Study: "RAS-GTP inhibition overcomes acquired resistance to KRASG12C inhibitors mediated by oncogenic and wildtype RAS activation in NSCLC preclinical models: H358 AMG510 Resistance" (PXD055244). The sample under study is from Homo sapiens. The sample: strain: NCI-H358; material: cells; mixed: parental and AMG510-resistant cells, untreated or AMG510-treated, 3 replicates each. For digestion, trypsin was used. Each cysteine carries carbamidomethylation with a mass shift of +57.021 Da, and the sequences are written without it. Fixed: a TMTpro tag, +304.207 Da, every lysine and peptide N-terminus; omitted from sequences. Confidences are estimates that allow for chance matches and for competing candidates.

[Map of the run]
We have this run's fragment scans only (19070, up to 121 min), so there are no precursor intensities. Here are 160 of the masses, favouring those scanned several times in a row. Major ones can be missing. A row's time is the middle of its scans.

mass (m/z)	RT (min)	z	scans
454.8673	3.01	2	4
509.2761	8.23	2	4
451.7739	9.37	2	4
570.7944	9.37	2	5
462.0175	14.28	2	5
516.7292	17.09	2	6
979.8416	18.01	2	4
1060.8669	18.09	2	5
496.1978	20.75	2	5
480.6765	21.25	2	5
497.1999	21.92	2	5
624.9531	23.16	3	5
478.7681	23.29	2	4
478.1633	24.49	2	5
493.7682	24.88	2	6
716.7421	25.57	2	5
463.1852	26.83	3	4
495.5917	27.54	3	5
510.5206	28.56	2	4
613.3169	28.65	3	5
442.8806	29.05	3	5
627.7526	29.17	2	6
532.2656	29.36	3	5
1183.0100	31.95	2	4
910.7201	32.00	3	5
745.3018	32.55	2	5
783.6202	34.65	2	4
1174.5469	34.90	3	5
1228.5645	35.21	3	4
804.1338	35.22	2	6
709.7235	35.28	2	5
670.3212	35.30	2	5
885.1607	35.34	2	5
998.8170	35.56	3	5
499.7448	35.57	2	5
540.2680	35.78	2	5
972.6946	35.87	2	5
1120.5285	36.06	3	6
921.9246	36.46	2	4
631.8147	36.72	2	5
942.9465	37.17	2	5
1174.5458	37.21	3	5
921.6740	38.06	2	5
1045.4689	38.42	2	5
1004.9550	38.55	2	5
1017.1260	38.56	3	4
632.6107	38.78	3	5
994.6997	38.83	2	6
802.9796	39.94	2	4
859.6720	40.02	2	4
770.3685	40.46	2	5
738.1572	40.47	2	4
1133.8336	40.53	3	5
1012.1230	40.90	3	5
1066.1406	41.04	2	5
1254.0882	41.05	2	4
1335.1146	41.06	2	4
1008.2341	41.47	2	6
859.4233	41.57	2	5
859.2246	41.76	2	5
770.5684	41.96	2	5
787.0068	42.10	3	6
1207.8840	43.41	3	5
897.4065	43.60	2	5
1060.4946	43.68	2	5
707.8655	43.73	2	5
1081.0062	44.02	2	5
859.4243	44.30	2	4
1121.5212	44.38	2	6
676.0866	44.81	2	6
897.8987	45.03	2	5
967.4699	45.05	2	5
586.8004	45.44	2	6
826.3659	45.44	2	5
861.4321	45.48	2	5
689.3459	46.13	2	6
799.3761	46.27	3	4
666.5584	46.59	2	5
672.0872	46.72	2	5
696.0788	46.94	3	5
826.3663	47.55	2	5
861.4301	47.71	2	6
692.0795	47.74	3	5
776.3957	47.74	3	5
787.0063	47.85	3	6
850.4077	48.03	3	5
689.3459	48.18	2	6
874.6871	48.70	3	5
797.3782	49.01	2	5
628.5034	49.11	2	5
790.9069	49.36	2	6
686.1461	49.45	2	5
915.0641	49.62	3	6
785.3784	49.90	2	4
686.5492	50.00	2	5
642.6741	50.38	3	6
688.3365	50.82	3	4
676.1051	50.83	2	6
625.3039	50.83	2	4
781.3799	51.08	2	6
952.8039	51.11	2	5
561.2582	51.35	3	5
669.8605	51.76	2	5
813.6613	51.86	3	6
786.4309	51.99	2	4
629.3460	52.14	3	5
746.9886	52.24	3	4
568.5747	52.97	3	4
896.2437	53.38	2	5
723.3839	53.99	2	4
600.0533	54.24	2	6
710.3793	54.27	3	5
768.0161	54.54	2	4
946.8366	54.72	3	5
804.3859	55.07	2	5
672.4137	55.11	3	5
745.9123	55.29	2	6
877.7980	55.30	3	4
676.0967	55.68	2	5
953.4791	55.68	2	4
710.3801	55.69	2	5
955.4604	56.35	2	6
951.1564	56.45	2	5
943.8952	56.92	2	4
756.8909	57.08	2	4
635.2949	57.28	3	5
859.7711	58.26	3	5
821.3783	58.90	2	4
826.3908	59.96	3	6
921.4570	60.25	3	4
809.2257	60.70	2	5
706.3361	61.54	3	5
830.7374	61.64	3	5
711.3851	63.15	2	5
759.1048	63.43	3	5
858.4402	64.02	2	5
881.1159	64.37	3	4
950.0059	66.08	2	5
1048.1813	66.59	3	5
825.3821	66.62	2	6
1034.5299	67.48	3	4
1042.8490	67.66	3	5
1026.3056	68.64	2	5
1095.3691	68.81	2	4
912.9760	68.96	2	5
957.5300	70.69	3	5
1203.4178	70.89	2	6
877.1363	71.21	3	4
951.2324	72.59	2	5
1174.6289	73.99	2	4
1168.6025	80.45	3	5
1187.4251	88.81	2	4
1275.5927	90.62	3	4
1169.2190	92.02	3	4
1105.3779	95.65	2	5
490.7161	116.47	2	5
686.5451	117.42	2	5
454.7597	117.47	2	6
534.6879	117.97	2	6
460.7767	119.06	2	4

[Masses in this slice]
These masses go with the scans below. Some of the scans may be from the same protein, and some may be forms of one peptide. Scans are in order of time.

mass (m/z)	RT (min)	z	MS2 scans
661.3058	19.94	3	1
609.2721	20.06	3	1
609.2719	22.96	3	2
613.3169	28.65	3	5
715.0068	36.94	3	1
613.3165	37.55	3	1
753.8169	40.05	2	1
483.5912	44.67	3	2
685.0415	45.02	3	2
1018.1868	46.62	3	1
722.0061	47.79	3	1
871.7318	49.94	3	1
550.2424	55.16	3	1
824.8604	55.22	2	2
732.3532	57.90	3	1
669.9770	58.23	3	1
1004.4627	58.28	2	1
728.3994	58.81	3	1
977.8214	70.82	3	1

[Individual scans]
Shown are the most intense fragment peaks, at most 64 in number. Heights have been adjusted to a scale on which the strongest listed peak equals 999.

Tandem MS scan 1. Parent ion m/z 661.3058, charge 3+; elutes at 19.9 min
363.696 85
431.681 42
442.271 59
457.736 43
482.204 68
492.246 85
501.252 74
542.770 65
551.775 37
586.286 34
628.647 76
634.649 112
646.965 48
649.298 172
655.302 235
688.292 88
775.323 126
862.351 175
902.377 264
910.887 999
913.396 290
Top candidate: HNSTTSSTSSGGY[Phospho]RR - 0.75
Protein: Abl interactor 1 (ABI1, Q8IZP0), if the peptide is right
Fragment matches: 688.292 (y5); 775.323 (y6); 862.351 (y7); 431.681 (y7++); 482.204 (y8++); 442.271 (b1); 363.696 (b4-H2O++); 457.736 (b6-H2O++); 501.252 (b7-H2O++); 551.775 (b8-H2O++); 628.647 (p-H3PO4+++); 655.302 (p-H2O+++)

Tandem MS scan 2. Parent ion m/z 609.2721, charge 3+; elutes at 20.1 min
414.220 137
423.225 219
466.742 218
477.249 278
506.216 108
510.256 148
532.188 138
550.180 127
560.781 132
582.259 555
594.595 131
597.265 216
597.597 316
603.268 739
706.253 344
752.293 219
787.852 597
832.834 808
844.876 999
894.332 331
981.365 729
Top candidate: HNSTTSSTSSGGY[Phospho]R - 0.90
Protein: Abl interactor 1 (ABI1, Q8IZP0)
Fragment matches: 532.188 (y4); 706.253 (y6); 894.332 (y8); 981.365 (y9); 423.225 (b5++); 466.742 (b6++); 510.256 (b7++); 560.781 (b8++); 414.220 (b5-H2O++); 603.268 (p-H2O+++)

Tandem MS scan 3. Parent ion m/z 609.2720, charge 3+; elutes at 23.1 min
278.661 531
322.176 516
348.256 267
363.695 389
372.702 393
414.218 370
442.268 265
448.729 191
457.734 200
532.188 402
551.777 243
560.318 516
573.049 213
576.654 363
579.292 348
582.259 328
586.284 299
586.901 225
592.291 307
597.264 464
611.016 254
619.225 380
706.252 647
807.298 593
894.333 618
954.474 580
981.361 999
The same precursor as scan 2, but 3 min later. Recurring here: that scan's y4, y6, y8 and y9.
Top candidate: HNSTTSSTSSGGY[Phospho]R - 0.99
Protein: Abl interactor 1 (ABI1, Q8IZP0)
Fragment matches: 532.188 (y4); 619.225 (y5); 706.252 (y6); 807.298 (y7); 894.333 (y8); 981.361 (y9); 442.268 (b1); 278.661 (b2++); 322.176 (b3++); 372.702 (b4++); 363.695 (b4-H2O++); 414.218 (b5-H2O++); 457.734 (b6-H2O++); 551.777 (b8-H2O++)

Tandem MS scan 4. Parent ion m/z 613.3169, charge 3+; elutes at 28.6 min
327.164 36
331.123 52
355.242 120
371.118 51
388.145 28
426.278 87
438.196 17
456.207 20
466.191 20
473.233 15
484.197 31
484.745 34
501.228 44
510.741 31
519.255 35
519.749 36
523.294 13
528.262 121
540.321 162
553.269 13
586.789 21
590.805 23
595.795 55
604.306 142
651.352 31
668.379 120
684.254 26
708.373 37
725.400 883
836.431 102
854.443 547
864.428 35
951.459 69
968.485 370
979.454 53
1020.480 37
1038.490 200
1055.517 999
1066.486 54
Top candidate: unidentified

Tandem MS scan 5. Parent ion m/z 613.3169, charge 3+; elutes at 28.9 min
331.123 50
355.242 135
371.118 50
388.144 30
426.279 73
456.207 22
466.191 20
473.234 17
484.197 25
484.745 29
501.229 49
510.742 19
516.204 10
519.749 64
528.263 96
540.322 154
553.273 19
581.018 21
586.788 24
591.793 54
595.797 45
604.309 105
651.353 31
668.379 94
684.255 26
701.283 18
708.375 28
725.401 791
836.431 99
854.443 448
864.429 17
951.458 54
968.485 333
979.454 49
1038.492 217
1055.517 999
Top candidate: unassigned

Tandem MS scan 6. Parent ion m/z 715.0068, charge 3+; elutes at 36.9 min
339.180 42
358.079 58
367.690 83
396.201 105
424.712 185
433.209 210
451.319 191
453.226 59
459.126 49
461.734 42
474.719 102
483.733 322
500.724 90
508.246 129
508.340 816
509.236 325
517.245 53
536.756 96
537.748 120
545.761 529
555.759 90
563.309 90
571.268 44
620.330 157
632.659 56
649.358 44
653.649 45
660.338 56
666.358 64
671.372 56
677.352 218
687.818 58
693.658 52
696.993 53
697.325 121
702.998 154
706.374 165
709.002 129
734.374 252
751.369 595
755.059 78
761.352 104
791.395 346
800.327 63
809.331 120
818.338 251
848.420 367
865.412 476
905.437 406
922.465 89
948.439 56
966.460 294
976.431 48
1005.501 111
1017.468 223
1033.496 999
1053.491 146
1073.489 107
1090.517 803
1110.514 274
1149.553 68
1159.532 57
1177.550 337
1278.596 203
Top candidate: GSGGGGGGGGQGSTNY[Phospho]GK - 0.99
Protein: Isoform 3 of Heterogeneous nuclear ribonucleoprotein A/B (HNRNPAB, Q99729-3)
Fragment matches: 451.319 (y1); 508.340 (y2); 751.369 (y3); 865.412 (y4); 433.209 (y4++); 966.460 (y5); 483.733 (y5++); 1053.491 (y6); 1110.514 (y7); 555.759 (y7++); 563.309 (b4); 620.330 (b5); 677.352 (b6); 734.374 (b7); 791.395 (b8); 848.420 (b9); 905.437 (b10); 1033.496 (b11); 1090.517 (b12); 1177.550 (b13); 1278.596 (b14); 1073.489 (b12-NH3); 1159.532 (b13-H2O); 649.358 (a6); 706.374 (a7); 1005.501 (a11); 1149.553 (a13); 709.002 (p-H2O+++); 358.079 (internal-NY[Phospho]); 459.126 (internal-TNY[Phospho])

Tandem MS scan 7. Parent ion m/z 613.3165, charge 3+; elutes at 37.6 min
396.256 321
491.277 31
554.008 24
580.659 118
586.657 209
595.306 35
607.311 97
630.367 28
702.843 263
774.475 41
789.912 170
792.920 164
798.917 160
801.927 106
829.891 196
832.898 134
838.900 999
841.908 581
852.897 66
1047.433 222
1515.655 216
Top candidate: EGPY[Phospho]SEPSKR - 0.90
Protein: PALM2-AKAP2 fusion protein (PALM2AKAP2, Q9Y2D5)
Fragment matches: 396.256 (y4++); 702.843 (y9++); 491.277 (b2); 1047.433 (b6); 774.475 (y4-NH3); 580.659 (p-H3PO4+++); 607.311 (p-H2O+++)

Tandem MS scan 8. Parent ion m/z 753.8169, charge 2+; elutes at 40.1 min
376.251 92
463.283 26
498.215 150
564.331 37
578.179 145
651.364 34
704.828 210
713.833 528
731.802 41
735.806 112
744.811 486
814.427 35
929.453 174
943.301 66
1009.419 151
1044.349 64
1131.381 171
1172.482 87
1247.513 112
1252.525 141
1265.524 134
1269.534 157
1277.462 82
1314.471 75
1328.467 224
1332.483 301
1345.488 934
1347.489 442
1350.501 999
Top candidate: ASTSYDY[Phospho]CR - 0.90 or ASTSY[Phospho]DYCR - 0.10
The fragments leave the site open.
Protein: Bone marrow stromal antigen 2 (BST2, Q10589)
Fragment matches, assuming the first: 578.179 (y3); 943.301 (y6); 1044.349 (y7); 1131.381 (y8); 376.251 (b1); 463.283 (b2); 564.331 (b3); 651.364 (b4); 814.427 (b5); 929.453 (b6); 1172.482 (b7); 704.828 (p-H3PO4++); 744.811 (p-H2O++)

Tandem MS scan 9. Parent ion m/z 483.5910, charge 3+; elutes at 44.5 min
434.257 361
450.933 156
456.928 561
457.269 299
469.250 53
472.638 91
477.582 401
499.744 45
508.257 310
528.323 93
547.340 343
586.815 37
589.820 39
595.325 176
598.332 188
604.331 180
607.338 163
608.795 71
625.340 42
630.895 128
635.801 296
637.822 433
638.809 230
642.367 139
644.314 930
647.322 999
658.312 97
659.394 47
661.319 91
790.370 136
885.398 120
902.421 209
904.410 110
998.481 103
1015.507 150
Top candidate: EIY[Phospho]NTIRR - 0.99
Protein: Ras GTPase-activating protein 1 (RASA1, P20936)
Fragment matches: 659.394 (y5); 902.421 (y6); 1015.507 (y7); 508.257 (y7++); 434.257 (b1); 547.340 (b2); 790.370 (b3); 904.410 (b4); 637.822 (b7++); 528.323 (y4-NH3); 642.367 (y5-NH3); 885.398 (y6-NH3); 998.481 (y7-NH3); 499.744 (y7-NH3++); 450.933 (p-H3PO4+++); 477.582 (p-H2O+++)

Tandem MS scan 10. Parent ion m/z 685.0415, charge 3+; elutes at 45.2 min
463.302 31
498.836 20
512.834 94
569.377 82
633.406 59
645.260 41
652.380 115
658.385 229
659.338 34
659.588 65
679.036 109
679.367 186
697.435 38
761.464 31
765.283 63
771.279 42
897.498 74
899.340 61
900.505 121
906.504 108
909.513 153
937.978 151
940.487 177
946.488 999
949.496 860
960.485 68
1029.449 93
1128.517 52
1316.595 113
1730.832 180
Top candidate: KSTVLQQQY[Phospho]NR - 0.99
Protein: Talin-1 (TLN1, Q9Y490)
Fragment matches: 1029.449 (y7); 1128.517 (y8); 1316.595 (y10); 463.302 (b3++); 512.834 (b4++); 569.377 (b5++); 633.406 (b6++); 697.435 (b7++); 761.464 (b8++); 771.279 (y5-NH3); 899.340 (y6-NH3); 652.380 (p-H3PO4+++); 679.036 (p-H2O+++); 679.367 (p-NH3+++)

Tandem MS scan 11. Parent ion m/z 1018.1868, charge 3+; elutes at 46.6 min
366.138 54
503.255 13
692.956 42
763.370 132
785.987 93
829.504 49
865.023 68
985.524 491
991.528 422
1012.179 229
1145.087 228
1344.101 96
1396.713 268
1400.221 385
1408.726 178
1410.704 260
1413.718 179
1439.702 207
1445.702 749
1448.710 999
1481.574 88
Top candidate: SKAGKGESAGY[Phospho]MEPYEAQR with an M+1 precursor - 0.90
Protein: SH2 domain-containing adapter protein B (SHB, Q15464)
Fragment matches: 503.255 (y4); 763.370 (y6); 1481.574 (y12); 692.956 (b5++); 785.987 (b7++); 829.504 (b8++); 865.023 (b9++); 1145.087 (b13++); 1012.179 (p-NH3+++)

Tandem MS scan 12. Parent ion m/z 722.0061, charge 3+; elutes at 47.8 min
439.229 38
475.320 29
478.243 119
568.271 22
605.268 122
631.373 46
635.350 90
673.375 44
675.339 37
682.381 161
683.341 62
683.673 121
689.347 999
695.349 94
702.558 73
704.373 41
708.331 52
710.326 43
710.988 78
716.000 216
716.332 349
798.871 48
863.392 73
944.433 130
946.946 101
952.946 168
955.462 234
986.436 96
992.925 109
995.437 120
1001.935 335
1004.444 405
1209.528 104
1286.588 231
Top candidate: SREYDRLY[Phospho]EEYTR - 0.90
Protein: Phosphatidylinositol 3-kinase regulatory subunit alpha (PIK3R1, P27986)
Fragment matches: 439.229 (y3); 568.271 (y4); 1209.528 (y8); 605.268 (y8++); 478.243 (b5++); 798.871 (b9++); 863.392 (b10++); 986.436 (b12-H2O++); 689.347 (p-H3PO4+++); 716.000 (p-H2O+++); 716.332 (p-NH3+++)

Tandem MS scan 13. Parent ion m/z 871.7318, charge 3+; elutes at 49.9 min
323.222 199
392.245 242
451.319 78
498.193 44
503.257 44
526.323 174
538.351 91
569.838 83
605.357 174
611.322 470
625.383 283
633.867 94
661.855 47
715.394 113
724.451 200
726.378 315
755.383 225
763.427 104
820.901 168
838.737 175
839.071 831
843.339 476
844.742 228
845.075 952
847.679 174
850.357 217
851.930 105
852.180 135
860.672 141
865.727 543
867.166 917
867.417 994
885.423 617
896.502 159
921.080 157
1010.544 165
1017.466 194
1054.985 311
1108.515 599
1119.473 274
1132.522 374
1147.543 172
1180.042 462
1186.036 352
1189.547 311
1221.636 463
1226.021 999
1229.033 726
Top candidate: AGKGESAGY[Phospho]MEPY[Phospho]EAQR with an M+1 precursor - 0.99
Protein: SH2 domain-containing adapter protein B (SHB, Q15464)
Fragment matches: 503.257 (y4); 843.339 (y6); 526.323 (b5++); 569.838 (b6++); 605.357 (b7++); 633.867 (b8++); 755.383 (b9++); 820.901 (b10++); 885.423 (b11++); 838.737 (p-H3PO4+++); 865.727 (p-NH3+++); 839.071 (p-H3PO4+++ M+1)

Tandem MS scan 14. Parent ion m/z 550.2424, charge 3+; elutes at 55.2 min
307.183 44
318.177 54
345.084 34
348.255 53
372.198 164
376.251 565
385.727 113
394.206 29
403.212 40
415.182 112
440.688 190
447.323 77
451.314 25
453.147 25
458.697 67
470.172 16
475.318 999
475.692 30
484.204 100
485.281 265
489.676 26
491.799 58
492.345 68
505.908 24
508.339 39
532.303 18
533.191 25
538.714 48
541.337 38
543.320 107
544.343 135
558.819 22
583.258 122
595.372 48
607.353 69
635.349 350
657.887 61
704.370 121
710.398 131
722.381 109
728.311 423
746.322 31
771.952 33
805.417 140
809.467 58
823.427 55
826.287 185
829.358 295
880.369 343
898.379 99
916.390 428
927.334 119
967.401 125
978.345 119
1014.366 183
Top candidate: AVCSTY[Phospho]LQS[Phospho]R - 0.98
Protein: Homeodomain-interacting protein kinase 1 (HIPK1, Q86Z02) (or a close relative)
Fragment matches: 470.172 (y3); 583.258 (y4); 826.287 (y5); 927.334 (y6); 1014.366 (y7); 376.251 (b1); 475.318 (b2); 635.349 (b3); 722.381 (b4); 823.427 (b5); 372.198 (y3-H3PO4); 453.147 (y3-NH3); 485.281 (y4-H3PO4); 728.311 (y5-H3PO4); 829.358 (y6-H3PO4); 415.182 (y6-H3PO4++); 916.390 (y7-H3PO4); 458.697 (y7-H3PO4++); 538.714 (y8-H3PO4++); 704.370 (b4-H2O); 805.417 (b5-H2O); 348.255 (a1); 447.323 (a2); 607.353 (a3); 345.084 (internal-TY[Phospho])

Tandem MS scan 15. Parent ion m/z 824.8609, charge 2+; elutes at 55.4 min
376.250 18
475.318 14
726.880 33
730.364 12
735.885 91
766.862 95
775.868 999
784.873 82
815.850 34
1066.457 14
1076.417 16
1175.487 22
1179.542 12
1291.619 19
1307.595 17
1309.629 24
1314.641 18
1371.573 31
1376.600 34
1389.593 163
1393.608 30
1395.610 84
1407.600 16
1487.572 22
Top candidate: AVCSTY[Phospho]LQS[Phospho]R - 0.95
Protein: Homeodomain-interacting protein kinase 1 (HIPK1, Q86Z02) (or a close relative)
Fragment matches: 376.250 (b1); 475.318 (b2); 1066.457 (b6); 1179.542 (b7); 1307.595 (b8); 1076.417 (y8-H3PO4); 1175.487 (y9-H3PO4); 775.868 (p-H3PO4++); 815.850 (p-H2O++)

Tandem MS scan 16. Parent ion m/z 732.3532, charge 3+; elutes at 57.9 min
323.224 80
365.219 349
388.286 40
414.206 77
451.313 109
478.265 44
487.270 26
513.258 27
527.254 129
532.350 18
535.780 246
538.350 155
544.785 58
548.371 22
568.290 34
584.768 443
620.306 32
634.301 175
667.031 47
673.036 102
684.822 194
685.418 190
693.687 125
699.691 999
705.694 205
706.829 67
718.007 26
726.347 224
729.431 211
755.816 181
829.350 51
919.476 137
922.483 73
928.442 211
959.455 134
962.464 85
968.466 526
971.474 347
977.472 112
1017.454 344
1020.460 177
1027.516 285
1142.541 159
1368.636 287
Top candidate: ARQS[Phospho]PEDVY[Phospho]FSK - 0.99
Protein: Ephrin type-A receptor 2 (EPHA2, P29317)
Fragment matches: 538.350 (y2); 685.418 (y3); 928.442 (y4); 1027.516 (y5); 1142.541 (y6); 1368.636 (y8); 684.822 (y8++); 532.350 (b2); 414.206 (b4++); 527.254 (b6++); 584.768 (b7++); 634.301 (b8++); 755.816 (b9++); 829.350 (b10++); 729.431 (b4-H3PO4); 365.219 (b4-H3PO4++); 478.265 (b6-H3PO4++); 535.780 (b7-H3PO4++); 706.829 (b9-H3PO4++); 699.691 (p-H3PO4+++); 726.347 (p-H2O+++)

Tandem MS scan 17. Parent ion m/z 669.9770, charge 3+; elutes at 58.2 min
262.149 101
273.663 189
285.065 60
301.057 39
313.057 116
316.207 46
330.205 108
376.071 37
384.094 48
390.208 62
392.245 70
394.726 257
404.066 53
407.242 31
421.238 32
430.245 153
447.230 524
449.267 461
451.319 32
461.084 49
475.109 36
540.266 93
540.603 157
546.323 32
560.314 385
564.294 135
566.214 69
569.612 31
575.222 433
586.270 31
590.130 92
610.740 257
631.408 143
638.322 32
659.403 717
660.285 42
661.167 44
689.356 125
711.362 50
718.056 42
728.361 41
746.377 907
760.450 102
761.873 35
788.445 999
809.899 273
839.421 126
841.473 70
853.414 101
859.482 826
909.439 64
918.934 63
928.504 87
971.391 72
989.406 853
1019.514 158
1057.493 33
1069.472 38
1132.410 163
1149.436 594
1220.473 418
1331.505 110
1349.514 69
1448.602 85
Top candidate: SGPLEACY[Phospho]GELGQSR - 0.99
Protein: Myotubularin-related protein 10 (MTMR10, Q9NXD2)
Fragment matches: 262.149 (y2); 390.208 (y3); 447.230 (y4); 560.314 (y5); 689.356 (y6); 746.377 (y7); 989.406 (y8); 1149.436 (y9); 575.222 (y9++); 1220.473 (y10); 610.740 (y10++); 1349.514 (y11); 392.245 (b1); 449.267 (b2); 546.323 (b3); 659.403 (b4); 788.445 (b5); 859.482 (b6); 1019.514 (b7); 1448.602 (b10); 728.361 (y7-H2O); 971.391 (y8-H2O); 1132.410 (y9-NH3); 566.214 (y9-H2O++); 1331.505 (y11-H2O); 841.473 (b6-H2O); 631.408 (a4); 760.450 (a5); 301.057 (internal-Y[Phospho]G); 376.071 (internal-CY[Phospho]-CO); 404.066 (internal-CY[Phospho]); 590.130 (internal-CY[Phospho]GE)

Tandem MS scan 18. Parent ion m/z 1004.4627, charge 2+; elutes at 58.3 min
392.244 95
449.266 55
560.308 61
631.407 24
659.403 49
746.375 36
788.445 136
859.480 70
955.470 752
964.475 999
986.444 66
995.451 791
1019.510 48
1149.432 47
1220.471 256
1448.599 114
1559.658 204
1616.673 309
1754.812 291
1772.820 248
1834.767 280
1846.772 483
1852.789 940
Same neutral mass as scan 17, in a different charge state and at about the same time. Shared peaks include that scan's b5, b6, b7, b10, y5, y7, y9 and y10.
Top candidate: SGPLEACY[Phospho]GELGQSR - 0.99
Protein: Myotubularin-related protein 10 (MTMR10, Q9NXD2)
Fragment matches: 560.308 (y5); 746.375 (y7); 1149.432 (y9); 1220.471 (y10); 1559.658 (y13); 1616.673 (y14); 392.244 (b1); 449.266 (b2); 659.403 (b4); 788.445 (b5); 859.480 (b6); 1019.510 (b7); 1448.599 (b10); 631.407 (a4); 955.470 (p-H3PO4++); 995.451 (p-H2O++)

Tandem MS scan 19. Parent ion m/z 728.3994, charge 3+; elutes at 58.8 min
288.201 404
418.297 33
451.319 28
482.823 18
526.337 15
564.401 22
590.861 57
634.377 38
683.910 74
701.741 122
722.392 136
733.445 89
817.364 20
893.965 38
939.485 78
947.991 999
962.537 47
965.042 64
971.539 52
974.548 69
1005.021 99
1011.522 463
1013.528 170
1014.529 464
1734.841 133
Top candidate: INKSESVVY[Phospho]ADIR with an M+1 precursor - 0.99
Protein: Myelin protein zero-like protein 1 (MPZL1, O95297)
Fragment matches: 288.201 (y2); 418.297 (b1); 482.823 (b3++); 526.337 (b4++); 590.861 (b5++); 634.377 (b6++); 683.910 (b7++); 733.445 (b8++); 947.991 (b11++); 939.485 (b11-NH3++); 722.392 (p-NH3+++)

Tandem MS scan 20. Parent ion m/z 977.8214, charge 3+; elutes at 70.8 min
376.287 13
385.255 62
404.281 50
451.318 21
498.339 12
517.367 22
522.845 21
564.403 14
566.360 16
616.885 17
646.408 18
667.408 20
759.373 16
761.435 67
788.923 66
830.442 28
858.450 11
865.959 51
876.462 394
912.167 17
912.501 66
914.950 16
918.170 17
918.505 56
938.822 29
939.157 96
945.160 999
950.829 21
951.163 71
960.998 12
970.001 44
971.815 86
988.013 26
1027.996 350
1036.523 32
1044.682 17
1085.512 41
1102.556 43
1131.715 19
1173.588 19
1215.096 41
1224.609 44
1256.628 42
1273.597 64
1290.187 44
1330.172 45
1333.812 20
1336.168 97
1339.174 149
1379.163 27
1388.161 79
Top candidate: VLEDDPEAT[Phospho]Y[Phospho]TTSGGKIPIR with an M+1 precursor - 0.98
Protein: Ephrin type-A receptor 2 (EPHA2, P29317)
Fragment matches: 385.255 (y3); 498.339 (y4); 1044.682 (y7); 522.845 (y7++); 1131.715 (y8); 566.360 (y8++); 616.885 (y9++); 1333.812 (y10); 667.408 (y10++); 788.923 (y11++); 914.950 (y13++); 1027.996 (y15++); 1085.512 (y16++); 404.281 (b1); 517.367 (b2); 646.408 (b3); 761.435 (b4); 876.462 (b5); 1102.556 (b7); 1173.588 (b8); 1273.597 (b17++); 830.442 (y12-H3PO4++); 865.959 (y13-H3PO4++); 1036.523 (y16-H3PO4++); 1215.096 (y19-H3PO4++); 858.450 (b5-H2O); 1256.628 (b9-H3PO4); 1224.609 (b17-H3PO4++); 376.287 (a1); 971.815 (p-NH3+++)

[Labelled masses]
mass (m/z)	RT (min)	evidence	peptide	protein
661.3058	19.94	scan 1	HNSTTSSTSSGGY[Phospho]RR (uncertain)	ABI1, if the peptide is right
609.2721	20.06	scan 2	HNSTTSSTSSGGY[Phospho]R	ABI1
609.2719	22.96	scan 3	HNSTTSSTSSGGY[Phospho]R	ABI1
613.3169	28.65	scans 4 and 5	no label	-
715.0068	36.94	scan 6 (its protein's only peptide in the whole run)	GSGGGGGGGGQGSTNY[Phospho]GK	HNRNPAB (rests on one peptide)
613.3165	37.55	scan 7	EGPY[Phospho]SEPSKR	PALM2AKAP2
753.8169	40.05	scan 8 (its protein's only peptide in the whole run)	ASTSYDY[Phospho]CR (site uncertain)	BST2 (rests on one peptide)
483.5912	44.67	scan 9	EIY[Phospho]NTIRR	RASA1
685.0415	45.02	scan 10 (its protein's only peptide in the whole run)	KSTVLQQQY[Phospho]NR	TLN1 (rests on one peptide)
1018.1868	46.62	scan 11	SKAGKGESAGY[Phospho]MEPYEAQR with an M+1 precursor	SHB
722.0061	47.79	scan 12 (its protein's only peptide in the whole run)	SREYDRLY[Phospho]EEYTR	PIK3R1 (rests on one peptide)
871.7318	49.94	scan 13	AGKGESAGY[Phospho]MEPY[Phospho]EAQR with an M+1 precursor	SHB
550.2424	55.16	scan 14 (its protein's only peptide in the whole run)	AVCSTY[Phospho]LQS[Phospho]R	HIPK1 (or a close relative) (rests on one peptide)
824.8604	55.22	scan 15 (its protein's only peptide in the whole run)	AVCSTY[Phospho]LQS[Phospho]R	HIPK1 (or a close relative) (rests on one peptide)
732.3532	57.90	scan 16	ARQS[Phospho]PEDVY[Phospho]FSK	EPHA2
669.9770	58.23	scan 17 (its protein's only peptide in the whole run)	SGPLEACY[Phospho]GELGQSR	MTMR10 (rests on one peptide)
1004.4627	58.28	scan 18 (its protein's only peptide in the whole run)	SGPLEACY[Phospho]GELGQSR	MTMR10 (rests on one peptide)
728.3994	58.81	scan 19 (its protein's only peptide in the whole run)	INKSESVVY[Phospho]ADIR with an M+1 precursor	MPZL1 (rests on one peptide)
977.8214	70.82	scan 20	VLEDDPEAT[Phospho]Y[Phospho]TTSGGKIPIR with an M+1 precursor	EPHA2

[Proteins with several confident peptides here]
- Scans 11 and 13: 2 peptides of SH2 domain-containing adapter protein B (SHB, Q15464). These scans cover residues 258-276 of its 509 residues.
- Scans 16 and 20: 2 peptides of Ephrin type-A receptor 2 (EPHA2, P29317). These scans cover residues 567-578 and 763-782 of its 976 residues.